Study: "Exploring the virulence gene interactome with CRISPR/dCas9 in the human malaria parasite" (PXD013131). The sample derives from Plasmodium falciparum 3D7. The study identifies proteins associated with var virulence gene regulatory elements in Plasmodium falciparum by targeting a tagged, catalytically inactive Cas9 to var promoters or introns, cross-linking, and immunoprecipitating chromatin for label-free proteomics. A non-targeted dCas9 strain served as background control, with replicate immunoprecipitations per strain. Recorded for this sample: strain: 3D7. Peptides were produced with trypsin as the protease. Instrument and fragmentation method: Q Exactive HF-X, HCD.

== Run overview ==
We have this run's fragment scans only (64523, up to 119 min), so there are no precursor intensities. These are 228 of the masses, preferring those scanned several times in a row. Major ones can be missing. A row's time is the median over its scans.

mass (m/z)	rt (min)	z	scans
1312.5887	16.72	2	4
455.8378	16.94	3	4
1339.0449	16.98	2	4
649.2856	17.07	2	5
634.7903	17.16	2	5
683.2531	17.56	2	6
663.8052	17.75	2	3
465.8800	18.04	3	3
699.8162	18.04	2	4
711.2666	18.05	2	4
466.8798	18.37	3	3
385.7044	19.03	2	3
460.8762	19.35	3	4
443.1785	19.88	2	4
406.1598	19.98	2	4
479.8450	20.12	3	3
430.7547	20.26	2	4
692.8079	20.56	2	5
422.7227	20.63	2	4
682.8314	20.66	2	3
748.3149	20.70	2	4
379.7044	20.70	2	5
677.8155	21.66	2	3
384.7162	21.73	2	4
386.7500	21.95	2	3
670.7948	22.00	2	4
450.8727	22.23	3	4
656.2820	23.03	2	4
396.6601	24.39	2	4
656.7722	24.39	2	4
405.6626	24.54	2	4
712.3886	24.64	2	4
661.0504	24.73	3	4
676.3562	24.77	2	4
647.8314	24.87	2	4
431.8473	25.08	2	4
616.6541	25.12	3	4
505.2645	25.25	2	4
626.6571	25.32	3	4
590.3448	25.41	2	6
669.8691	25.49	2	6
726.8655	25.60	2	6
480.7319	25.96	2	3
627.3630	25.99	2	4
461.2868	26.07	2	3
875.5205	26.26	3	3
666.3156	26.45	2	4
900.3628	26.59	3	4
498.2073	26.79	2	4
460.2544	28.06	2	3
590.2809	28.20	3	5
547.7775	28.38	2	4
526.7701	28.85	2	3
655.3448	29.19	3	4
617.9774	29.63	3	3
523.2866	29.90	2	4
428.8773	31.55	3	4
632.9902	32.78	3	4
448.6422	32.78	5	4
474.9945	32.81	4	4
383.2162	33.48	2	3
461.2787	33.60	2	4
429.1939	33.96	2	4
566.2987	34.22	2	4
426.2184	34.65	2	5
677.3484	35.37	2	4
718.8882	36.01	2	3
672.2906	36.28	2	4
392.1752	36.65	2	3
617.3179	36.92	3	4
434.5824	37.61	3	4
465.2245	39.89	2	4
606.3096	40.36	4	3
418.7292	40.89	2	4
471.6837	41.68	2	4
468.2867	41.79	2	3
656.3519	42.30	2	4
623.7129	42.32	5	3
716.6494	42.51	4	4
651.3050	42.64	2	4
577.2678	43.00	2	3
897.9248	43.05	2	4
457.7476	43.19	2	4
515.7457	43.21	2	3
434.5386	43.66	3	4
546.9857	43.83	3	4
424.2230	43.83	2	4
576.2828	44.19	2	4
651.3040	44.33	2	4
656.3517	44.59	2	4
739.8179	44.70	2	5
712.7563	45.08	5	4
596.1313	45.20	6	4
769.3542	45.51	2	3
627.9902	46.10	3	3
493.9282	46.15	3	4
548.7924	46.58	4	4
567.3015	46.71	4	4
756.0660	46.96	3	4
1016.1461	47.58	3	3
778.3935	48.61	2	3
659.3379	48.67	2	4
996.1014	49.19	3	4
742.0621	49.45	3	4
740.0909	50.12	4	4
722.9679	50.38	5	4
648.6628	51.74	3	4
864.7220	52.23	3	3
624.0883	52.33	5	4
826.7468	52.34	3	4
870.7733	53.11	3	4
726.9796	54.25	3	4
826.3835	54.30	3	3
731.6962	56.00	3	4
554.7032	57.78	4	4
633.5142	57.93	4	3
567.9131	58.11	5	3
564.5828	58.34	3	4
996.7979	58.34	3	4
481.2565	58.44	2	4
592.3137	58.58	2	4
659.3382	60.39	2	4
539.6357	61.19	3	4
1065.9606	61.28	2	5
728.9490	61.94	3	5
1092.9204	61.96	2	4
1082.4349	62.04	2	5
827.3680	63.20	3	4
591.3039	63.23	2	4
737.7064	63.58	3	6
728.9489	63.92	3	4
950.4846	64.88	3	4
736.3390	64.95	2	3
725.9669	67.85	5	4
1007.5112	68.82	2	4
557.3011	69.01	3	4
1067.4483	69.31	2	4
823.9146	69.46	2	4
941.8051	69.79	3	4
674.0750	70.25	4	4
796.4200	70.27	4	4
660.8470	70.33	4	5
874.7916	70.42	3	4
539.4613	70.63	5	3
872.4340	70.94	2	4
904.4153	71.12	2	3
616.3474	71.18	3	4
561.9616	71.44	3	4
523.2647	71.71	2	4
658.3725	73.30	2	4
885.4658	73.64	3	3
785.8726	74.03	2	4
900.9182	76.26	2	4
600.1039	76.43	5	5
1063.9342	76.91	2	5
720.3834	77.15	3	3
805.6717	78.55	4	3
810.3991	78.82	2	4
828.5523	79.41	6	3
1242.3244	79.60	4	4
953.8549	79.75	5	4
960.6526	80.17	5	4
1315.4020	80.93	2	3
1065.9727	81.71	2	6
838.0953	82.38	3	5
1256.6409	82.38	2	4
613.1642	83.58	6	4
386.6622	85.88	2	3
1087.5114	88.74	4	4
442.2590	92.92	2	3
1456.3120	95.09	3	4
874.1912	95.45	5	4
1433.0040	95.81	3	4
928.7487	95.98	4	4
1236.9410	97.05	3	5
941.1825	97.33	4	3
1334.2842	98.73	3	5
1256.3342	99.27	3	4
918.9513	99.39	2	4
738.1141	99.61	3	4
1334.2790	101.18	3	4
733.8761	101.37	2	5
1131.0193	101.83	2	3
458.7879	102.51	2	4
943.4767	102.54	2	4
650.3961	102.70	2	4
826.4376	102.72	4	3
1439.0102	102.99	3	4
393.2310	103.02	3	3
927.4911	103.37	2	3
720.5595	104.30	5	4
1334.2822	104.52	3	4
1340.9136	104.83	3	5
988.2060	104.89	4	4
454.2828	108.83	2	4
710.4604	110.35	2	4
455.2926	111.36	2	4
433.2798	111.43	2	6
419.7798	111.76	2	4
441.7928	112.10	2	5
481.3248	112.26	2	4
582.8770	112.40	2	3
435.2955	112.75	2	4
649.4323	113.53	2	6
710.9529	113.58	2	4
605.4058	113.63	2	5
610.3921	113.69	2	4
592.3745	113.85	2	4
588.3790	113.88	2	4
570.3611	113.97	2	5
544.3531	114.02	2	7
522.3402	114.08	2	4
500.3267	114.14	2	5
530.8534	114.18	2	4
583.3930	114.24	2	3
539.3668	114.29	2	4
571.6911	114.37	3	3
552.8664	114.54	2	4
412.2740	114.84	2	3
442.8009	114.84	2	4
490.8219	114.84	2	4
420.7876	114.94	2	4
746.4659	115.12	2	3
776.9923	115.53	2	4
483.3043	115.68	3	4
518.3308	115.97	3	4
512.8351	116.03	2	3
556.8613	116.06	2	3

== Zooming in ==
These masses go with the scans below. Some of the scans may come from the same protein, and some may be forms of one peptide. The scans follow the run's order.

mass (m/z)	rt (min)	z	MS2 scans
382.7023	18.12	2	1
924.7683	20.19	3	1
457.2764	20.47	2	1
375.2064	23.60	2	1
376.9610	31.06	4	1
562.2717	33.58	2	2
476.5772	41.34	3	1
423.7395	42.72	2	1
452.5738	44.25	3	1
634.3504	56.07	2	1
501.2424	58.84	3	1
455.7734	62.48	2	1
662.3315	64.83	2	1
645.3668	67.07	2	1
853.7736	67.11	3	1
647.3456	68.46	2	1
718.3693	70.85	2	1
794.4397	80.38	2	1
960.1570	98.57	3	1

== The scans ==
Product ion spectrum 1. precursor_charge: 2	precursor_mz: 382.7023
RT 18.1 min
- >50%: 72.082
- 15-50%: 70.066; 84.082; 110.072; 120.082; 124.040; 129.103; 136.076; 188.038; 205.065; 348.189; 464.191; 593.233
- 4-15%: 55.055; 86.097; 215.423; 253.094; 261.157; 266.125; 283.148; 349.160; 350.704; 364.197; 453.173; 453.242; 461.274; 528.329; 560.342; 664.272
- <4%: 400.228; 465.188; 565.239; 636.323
Fragment annotation: 72.082 is immonium V, 84.082 is immonium K-NH3, 86.097 is immonium L/I, 129.103 is y1-H2O, 205.065 is b2, 261.157 is y2, 348.189 is y3, 350.704 is parent-CH4SO^2+, 461.274 is y4, 560.342 is y5
Assignment: GM[Oxidation]VISNK
Estimated confidence: firm, 99%
Could also be: none
Protein: 40S ribosomal protein S11, putative (PF3D7_0317600, O77381)

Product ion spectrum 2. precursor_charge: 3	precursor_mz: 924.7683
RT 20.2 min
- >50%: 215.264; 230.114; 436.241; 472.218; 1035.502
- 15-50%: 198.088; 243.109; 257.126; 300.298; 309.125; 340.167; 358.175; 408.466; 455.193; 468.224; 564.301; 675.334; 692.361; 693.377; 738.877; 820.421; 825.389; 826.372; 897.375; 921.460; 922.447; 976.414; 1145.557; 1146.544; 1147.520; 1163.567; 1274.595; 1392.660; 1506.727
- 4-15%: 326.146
Fragment annotation: 230.114 is b2, 243.109 is internal-QN, 257.126 is internal-QQ, 340.167 is b3-H2O, 358.175 is b3, 436.241 is y4, 455.193 is b4-NH3, 468.224 is internal-QQNP, 472.218 is b4, 564.301 is y5, 675.334 is y6-NH3, 692.361 is y6, 820.421 is y7, 825.389 is b7, 921.460 is y8, 1035.502 is y9, 1145.557 is y10-H2O, 1146.544 is y10-NH3, 1163.567 is y10, 1274.595 is y11-NH3, 1392.660 is y12, 1506.727 is y13
Assignment: TQQNPQQNAQQNTQQNTQQQSTTK
Estimated confidence: firm, 99%
Could also be: none
Protein: Skeleton-binding protein 1 (PF3D7_0501300, Q8I487)

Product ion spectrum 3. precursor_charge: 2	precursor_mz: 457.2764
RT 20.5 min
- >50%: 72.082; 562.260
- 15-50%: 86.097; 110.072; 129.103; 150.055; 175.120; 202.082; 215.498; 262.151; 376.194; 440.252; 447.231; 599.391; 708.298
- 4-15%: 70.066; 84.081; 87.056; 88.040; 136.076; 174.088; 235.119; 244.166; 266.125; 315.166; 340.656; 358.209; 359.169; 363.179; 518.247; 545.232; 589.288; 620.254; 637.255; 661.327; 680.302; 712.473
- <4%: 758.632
Fragment annotation: 70.066 is immonium P, 84.081 is immonium K-NH3, 86.097 is immonium L/I, 87.056 is a1, 129.103 is y1-H2O, 174.088 is a2, 202.082 is b2, 244.166 is y2, 315.166 is b3, 358.209 is y3, 599.391 is y5, 712.473 is y6
Assignment: NSILKNPK
Estimated confidence: good, 95%
Could also be: none
Protein: Adenosylhomocysteinase (PFE1050w, P50250)

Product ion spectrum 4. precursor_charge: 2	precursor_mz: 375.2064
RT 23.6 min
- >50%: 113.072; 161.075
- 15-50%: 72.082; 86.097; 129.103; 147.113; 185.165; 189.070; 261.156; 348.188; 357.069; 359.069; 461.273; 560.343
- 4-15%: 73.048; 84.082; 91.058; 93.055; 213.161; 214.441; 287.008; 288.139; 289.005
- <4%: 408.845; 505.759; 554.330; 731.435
Fragment annotation: 72.082 is immonium V, 84.082 is immonium K-NH3, 86.097 is immonium L/I, 129.103 is y1-H2O, 147.113 is y1, 161.075 is a2, 185.165 is internal-VI-CO, 189.070 is b2, 213.161 is internal-VI, 261.156 is y2, 288.139 is b3, 348.188 is y3, 461.273 is y4, 560.343 is y5
Assignment: GMVISNK as its M+1 isotope
Estimated confidence: firm, 99%
Could also be: none
Protein: 40S ribosomal protein S11, putative (PF3D7_0317600, O77381)

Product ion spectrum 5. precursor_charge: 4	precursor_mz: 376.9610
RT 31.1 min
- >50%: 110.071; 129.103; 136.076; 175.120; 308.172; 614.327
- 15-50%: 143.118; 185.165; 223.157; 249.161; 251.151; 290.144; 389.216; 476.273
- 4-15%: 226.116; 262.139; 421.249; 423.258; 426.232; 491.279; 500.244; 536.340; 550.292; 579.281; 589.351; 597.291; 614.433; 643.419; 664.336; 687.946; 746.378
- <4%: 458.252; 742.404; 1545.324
Fragment annotation: 110.071 is immonium H, 143.118 is a2, 175.120 is y1, 223.157 is internal-IH-CO, 226.116 is internal-PQ, 251.151 is internal-IH, 290.144 is y2, 308.172 is b3, 389.216 is y3, 421.249 is b4, 500.244 is y4-NH3, 550.292 is b5, 597.291 is y5-NH3, 614.327 is y5, 664.336 is b6, 746.378 is b7-NH3
Assignment: GIHIENVKPQVDR
Estimated confidence: firm, 99%
Could also be: none
Protein: Adenosylhomocysteinase (PFE1050w, P50250)

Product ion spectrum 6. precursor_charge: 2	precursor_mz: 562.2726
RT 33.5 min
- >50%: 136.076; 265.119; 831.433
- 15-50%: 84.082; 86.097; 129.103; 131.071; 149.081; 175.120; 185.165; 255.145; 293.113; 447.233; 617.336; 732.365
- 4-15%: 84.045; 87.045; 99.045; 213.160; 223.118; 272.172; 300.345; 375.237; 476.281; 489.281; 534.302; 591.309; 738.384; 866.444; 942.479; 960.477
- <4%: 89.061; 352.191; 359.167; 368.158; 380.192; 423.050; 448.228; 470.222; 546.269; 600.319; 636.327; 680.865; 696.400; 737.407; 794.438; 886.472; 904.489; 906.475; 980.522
Fragment annotation: 84.045 is immonium E-H2O, 86.097 is immonium L/I, 136.076 is immonium Y, 175.120 is y1, 265.119 is a2, 293.113 is b2, 375.237 is y3, 489.281 is y4, 600.319 is y5-NH3, 617.336 is y5, 732.365 is y6, 831.433 is y7, 960.477 is y8
Assignment: YEVDQNSIR
Estimated confidence: firm, 99%
Could also be: none
Protein: Phosphoglycerate mutase (PF3D7_1409600, Q8ILZ9)

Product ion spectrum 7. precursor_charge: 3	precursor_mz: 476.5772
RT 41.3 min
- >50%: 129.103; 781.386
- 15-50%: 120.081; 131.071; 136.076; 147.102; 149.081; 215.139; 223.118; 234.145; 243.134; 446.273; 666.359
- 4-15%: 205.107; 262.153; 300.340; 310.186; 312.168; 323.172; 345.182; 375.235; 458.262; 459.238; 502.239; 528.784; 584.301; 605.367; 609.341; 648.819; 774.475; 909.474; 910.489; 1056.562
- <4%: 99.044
Fragment annotation: 120.081 is immonium F, 136.076 is immonium Y, 215.139 is a2, 243.134 is b2, 262.153 is y2, 375.235 is y3, 446.273 is y4, 528.784 is y9^2+, 584.301 is y10-H2O^2+, 609.341 is y5, 648.819 is y11-H2O^2+, 666.359 is y6, 781.386 is y7, 909.474 is y8, 1056.562 is y9
Assignment: IEEFKDGYALSR
Estimated confidence: firm, 99%
Could also be: none
Protein: ethanolamine kinase (PF3D7_1124600, Q8IIB7)

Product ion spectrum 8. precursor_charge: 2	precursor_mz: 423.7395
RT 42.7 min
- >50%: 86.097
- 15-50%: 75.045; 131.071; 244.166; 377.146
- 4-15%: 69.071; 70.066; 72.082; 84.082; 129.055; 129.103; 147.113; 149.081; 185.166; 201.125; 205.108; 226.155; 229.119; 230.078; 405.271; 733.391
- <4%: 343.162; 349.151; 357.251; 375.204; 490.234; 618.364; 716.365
Fragment annotation: 70.066 is immonium P, 84.082 is immonium K-NH3, 86.097 is immonium L/I, 129.103 is y1-H2O, 147.113 is y1, 201.125 is a2, 226.155 is y2-H2O, 229.119 is b2, 230.078 is internal-DN, 244.166 is y2, 343.162 is b3, 357.251 is y3, 375.204 is internal-NFI, 377.146 is internal-DNF, 490.234 is b4, 618.364 is y5, 716.365 is y6-NH3, 733.391 is y6
Assignment: IDNFIPK
Estimated confidence: firm, 99%
Could also be: none
Protein: cAMP-dependent protein kinase regulatory subunit (PF3D7_1223100, Q7KQK0)

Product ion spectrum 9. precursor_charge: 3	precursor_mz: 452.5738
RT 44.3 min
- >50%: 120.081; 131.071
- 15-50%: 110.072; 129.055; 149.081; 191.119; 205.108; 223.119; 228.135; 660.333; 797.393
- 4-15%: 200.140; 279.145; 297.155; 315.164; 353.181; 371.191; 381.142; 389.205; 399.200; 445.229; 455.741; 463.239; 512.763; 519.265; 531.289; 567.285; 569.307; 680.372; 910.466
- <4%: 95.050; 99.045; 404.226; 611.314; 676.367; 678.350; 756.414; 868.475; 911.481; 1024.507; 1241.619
Fragment annotation: 110.072 is immonium H, 120.081 is immonium F, 191.119 is a2, 200.140 is internal-LN-CO, 228.135 is internal-LN, 399.200 is y6^2+, 455.741 is y7^2+, 512.763 is y8^2+, 531.289 is y4, 569.307 is y9^2+, 660.333 is y5, 797.393 is y6, 910.466 is y7
Assignment: AFLNIHENIER
Estimated confidence: firm, 99%
Could also be: none
Protein: Protein phosphatase PPM5, putative (PF3D7_0810300, C0H4T6)

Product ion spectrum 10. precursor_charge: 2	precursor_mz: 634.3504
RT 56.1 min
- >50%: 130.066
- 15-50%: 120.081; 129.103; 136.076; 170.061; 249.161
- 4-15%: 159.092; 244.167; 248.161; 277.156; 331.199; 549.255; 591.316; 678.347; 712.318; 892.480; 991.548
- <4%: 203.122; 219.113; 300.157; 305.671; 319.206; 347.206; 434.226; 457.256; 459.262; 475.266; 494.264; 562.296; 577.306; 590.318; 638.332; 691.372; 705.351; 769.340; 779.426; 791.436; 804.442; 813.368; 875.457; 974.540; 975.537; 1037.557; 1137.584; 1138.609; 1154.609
Fragment annotation: 129.103 is y1-H2O, 136.076 is immonium Y, 249.161 is a2, 277.156 is b2, 331.199 is y3, 459.262 is b4-H2O, 494.264 is y4, 591.316 is y5, 678.347 is y6, 791.436 is y7, 875.457 is y8-NH3, 892.480 is y8, 991.548 is y9, 1137.584 is y10-NH3, 1154.609 is y10
Assignment: IYVTISPYPSK
Estimated confidence: firm, 99%
Could also be: none
Protein: Uncharacterized protein (PF3D7_1332200, A0A5K1K8U2)

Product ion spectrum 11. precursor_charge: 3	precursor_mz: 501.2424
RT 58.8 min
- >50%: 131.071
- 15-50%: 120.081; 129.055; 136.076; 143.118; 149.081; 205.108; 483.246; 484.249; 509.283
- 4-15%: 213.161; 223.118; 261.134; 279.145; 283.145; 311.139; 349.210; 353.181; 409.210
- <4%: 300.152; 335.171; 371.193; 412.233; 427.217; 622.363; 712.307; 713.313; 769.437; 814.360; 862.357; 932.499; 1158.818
Fragment annotation: 120.081 is immonium F, 136.076 is immonium Y, 412.233 is y3, 509.283 is y4, 622.363 is y5, 769.437 is y6, 932.499 is y7
Assignment: SGDYFYFIPHQK
Estimated confidence: good, 90%
Could also be: none
Protein: ER membrane protein complex subunit 4 (PF3D7_1435400, Q8ILB0)

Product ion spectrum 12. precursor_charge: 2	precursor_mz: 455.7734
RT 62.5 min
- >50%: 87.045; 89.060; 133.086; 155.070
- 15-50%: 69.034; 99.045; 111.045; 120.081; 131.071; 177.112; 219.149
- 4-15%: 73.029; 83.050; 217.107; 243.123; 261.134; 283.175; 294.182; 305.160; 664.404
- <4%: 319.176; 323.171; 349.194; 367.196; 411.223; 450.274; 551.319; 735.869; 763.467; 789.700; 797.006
Fragment annotation: 120.081 is immonium F, 219.149 is a2, 294.182 is y2, 450.274 is y4, 551.319 is y5, 664.404 is y6, 763.467 is y7
Assignment: FVITGVFK
Estimated confidence: good, 90%
Could also be: none
Protein: Replication factor C subunit 1 (PF3D7_0219600, O96271)

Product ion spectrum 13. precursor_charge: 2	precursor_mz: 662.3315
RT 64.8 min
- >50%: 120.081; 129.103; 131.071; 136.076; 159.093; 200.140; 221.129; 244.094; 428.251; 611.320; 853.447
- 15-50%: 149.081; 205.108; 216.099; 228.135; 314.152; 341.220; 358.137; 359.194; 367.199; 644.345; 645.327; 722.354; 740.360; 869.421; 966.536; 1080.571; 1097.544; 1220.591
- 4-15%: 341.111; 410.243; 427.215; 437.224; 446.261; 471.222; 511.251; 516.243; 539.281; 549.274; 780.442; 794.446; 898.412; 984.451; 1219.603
Fragment annotation: 120.081 is immonium F, 129.103 is y1-H2O, 136.076 is immonium Y, 200.140 is internal-NI-CO, 216.099 is a2, 228.135 is internal-NI, 244.094 is b2, 341.111 is b3-NH3, 341.220 is internal-NIL, 358.137 is b3, 367.199 is y3, 471.222 is b4, 611.320 is y5, 722.354 is y6-H2O, 740.360 is y6, 853.447 is y7, 966.536 is y8, 1080.571 is y9
Assignment: NENILEPFGYK
Estimated confidence: firm, 99%
Could also be: none
Protein: ER membrane protein complex subunit 4 (PF3D7_1435400, Q8ILB0)

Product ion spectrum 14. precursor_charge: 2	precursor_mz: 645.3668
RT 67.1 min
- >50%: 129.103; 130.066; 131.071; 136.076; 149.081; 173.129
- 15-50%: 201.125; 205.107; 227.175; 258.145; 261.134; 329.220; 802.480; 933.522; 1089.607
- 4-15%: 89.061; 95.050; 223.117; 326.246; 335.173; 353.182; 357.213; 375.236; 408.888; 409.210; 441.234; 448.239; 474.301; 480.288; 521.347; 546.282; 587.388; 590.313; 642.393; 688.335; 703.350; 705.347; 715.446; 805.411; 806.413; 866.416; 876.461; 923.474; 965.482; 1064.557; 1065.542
Fragment annotation: 173.129 is a2, 201.125 is b2, 258.145 is b3, 326.246 is internal-LVL, 329.220 is a4, 357.213 is b4, 375.236 is y3, 474.301 is y4, 587.388 is y5, 703.350 is b7, 715.446 is y6, 802.480 is y7, 933.522 is y8, 1089.607 is y10
Assignment: SIGVMSQLVLSR
Estimated confidence: firm, 99%
Could also be: none
Protein: Citrate synthase (PF3D7_1022500, Q8I6U7)

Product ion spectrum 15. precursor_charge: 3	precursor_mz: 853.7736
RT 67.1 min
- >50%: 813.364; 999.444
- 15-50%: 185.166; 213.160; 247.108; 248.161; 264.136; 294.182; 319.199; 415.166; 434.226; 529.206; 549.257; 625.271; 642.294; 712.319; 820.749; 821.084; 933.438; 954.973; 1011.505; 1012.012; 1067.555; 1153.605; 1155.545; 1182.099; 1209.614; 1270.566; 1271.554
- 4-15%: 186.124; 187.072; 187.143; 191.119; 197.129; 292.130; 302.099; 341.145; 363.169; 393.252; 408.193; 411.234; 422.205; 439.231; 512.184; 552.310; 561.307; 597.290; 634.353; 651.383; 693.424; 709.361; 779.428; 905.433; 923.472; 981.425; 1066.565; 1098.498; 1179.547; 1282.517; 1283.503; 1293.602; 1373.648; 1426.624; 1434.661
Fragment annotation: 197.129 is b2, 408.193 is b5-NH3, 561.307 is y5, 634.353 is b7-NH3, 651.383 is b7, 820.749 is y22^3+, 821.084 is y22^3+ 13C, 905.433 is y15^2+, 933.438 is y8, 954.973 is y16^2+, 1011.505 is y17^2+, 1012.012 is y17^2+ 13C, 1153.605 is y20^2+, 1182.099 is y21^2+, 1434.661 is y12
Assignment: VPGGNILVVLYDEEKEQDRGNSK
Estimated confidence: good, 90%
Could also be: none
Protein: Profilin (Pfn, Q8I2J4)

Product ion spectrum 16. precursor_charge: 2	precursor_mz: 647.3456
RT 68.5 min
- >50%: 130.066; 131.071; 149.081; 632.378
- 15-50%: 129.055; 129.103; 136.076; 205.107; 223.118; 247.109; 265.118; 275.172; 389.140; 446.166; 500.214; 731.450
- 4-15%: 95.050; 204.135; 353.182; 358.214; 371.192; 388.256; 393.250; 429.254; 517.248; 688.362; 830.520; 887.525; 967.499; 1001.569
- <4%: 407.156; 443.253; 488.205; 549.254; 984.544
Fragment annotation: 129.103 is y1-H2O, 136.076 is immonium Y, 204.135 is y2, 265.118 is a2, 275.172 is y3, 358.214 is internal-PFL, 388.256 is y4, 407.156 is b3, 429.254 is internal-PFLA, 446.166 is b4-H2O, 632.378 is y6, 731.450 is y7, 830.520 is y8, 984.544 is y10-NH3
Assignment: EYNGVVPFLAGK
Estimated confidence: firm, 99%
Could also be: none
Protein: Dihydroorotase, putative (PF3D7_1472900, Q8IKA9)

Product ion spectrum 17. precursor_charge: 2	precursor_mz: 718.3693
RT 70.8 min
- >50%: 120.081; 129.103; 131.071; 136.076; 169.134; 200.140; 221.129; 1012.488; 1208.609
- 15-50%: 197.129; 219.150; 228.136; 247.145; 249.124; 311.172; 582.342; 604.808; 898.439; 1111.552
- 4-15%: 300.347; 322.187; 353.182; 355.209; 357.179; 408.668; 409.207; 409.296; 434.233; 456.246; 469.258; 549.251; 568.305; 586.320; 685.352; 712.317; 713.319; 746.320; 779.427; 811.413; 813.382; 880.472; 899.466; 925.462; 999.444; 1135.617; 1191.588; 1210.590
Fragment annotation: 120.081 is immonium F, 169.134 is internal-PV-CO, 197.129 is internal-PV, 200.140 is a2, 228.136 is b2, 311.172 is internal-PVN, 322.187 is y2, 469.258 is y3, 582.342 is y4, 604.808 is y10^2+, 811.413 is y6, 898.439 is y7, 1012.488 is y8, 1111.552 is y9, 1191.588 is y10-NH3, 1208.609 is y10
Assignment: NLPVNSNDLFFR
Estimated confidence: firm, 99%
Could also be: none
Protein: NOT family protein, putative (PF3D7_1417200, Q8ILS4)

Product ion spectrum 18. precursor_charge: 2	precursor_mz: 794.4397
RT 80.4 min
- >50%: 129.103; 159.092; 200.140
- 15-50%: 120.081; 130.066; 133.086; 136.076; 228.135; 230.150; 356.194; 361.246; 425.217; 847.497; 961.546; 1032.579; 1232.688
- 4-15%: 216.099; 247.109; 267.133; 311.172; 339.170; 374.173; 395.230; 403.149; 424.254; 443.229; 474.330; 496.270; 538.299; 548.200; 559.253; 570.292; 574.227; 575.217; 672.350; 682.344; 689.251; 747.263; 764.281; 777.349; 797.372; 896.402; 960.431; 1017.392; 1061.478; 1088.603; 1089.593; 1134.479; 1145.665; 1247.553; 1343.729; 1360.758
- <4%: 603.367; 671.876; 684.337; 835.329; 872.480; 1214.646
Fragment annotation: 120.081 is immonium F, 129.103 is y1-H2O, 200.140 is a2, 216.099 is internal-QS, 228.135 is b2, 339.170 is b3-NH3, 356.194 is b3, 361.246 is y3, 374.173 is internal-PFE, 424.254 is y7^2+, 425.217 is b4-H2O, 443.229 is b4, 474.330 is y4, 538.299 is b5-H2O, 603.367 is y5, 671.876 is y12-H2O^2+, 847.497 is y7, 961.546 is y8, 1032.579 is y9, 1145.665 is y10, 1232.688 is y11, 1343.729 is y12-NH3, 1360.758 is y12
Assignment: NIQSLANPFEITLK
Estimated confidence: firm, 99%
Could also be: none
Protein: Replication factor C subunit 1 (PF3D7_0219600, O96271)

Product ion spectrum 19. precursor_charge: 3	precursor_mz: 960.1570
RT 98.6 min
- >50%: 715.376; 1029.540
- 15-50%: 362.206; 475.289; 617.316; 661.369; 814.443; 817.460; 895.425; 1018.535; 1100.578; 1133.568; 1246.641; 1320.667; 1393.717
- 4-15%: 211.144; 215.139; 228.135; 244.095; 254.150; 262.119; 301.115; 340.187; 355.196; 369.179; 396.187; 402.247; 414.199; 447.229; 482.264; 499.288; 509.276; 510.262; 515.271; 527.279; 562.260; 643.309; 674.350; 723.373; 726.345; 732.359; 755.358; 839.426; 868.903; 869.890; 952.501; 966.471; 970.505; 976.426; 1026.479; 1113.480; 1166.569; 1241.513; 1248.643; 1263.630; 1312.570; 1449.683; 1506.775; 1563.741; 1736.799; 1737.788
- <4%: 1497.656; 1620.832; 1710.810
Fragment annotation: 215.139 is b2, 228.135 is internal-LGG, 301.115 is internal-NEG, 362.206 is y4, 369.179 is internal-PDGV, 414.199 is internal-INEG, 475.289 is y5, 515.271 is y10^2+, 643.309 is b6, 661.369 is y6, 726.345 is b7-H2O, 817.460 is y8, 839.426 is b8-H2O, 952.501 is b9-H2O, 970.505 is b9, 1029.540 is y10, 1100.578 is y11, 1263.630 is y12, 1320.667 is y13, 1449.683 is y14, 1563.741 is y15, 1710.810 is y16
Assignment: TINEGQTILVVFNEGYAPDGVWLGGTK
Estimated confidence: firm, 99%
Could also be: none
Protein: Profilin (Pfn, Q8I2J4)

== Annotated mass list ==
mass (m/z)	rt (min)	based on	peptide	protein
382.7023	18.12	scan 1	GM[Oxidation]VISNK	40S ribosomal protein S11, putative (O77381)
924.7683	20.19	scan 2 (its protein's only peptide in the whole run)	TQQNPQQNAQQNTQQNTQQQSTTK	Skeleton-binding protein 1 (Q8I487) (rests on one peptide)
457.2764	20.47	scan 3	NSILKNPK	PFE1050w
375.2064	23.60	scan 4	GMVISNK as its M+1 isotope	40S ribosomal protein S11, putative (O77381)
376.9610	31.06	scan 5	GIHIENVKPQVDR	PFE1050w
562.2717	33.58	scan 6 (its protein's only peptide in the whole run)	YEVDQNSIR	Phosphoglycerate mutase (Q8ILZ9) (rests on one peptide)
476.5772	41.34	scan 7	IEEFKDGYALSR	ethanolamine kinase (Q8IIB7)
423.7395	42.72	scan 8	IDNFIPK	cAMP-dependent protein kinase regulatory subunit (Q7KQK0)
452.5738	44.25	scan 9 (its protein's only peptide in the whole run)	AFLNIHENIER	Protein phosphatase PPM5, putative (C0H4T6) (rests on one peptide)
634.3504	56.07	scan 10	IYVTISPYPSK	Uncharacterized protein (A0A5K1K8U2)
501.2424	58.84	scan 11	SGDYFYFIPHQK	ER membrane protein complex subunit 4 (Q8ILB0)
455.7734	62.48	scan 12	FVITGVFK	Replication factor C subunit 1 (O96271)
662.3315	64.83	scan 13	NENILEPFGYK	ER membrane protein complex subunit 4 (Q8ILB0)
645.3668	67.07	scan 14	SIGVMSQLVLSR	Citrate synthase (Q8I6U7)
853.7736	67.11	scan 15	VPGGNILVVLYDEEKEQDRGNSK	Pfn
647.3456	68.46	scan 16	EYNGVVPFLAGK	Dihydroorotase, putative (Q8IKA9)
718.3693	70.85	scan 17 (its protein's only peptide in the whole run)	NLPVNSNDLFFR	NOT family protein, putative (Q8ILS4) (rests on one peptide)
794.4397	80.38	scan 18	NIQSLANPFEITLK	Replication factor C subunit 1 (O96271)
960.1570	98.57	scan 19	TINEGQTILVVFNEGYAPDGVWLGGTK	Pfn

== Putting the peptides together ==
- Scans 3 and 5: 2 peptides of Adenosylhomocysteinase (PFE1050w, P50250). These scans cover residues 178-185 and 360-372 of its 479 residues.
- Scans 11 and 13: 2 peptides of ER membrane protein complex subunit 4 (PF3D7_1435400, Q8ILB0). These scans cover residues 15-25 and 169-180 of its 190 residues.
- Scans 12 and 18: 2 peptides of Replication factor C subunit 1 (PF3D7_0219600, O96271). These scans cover residues 218-225 and 600-613 of its 904 residues.
- Scans 15 and 19: 2 peptides of Profilin (Pfn, Q8I2J4). These scans cover residues 74-100 and 134-156 of its 171 residues.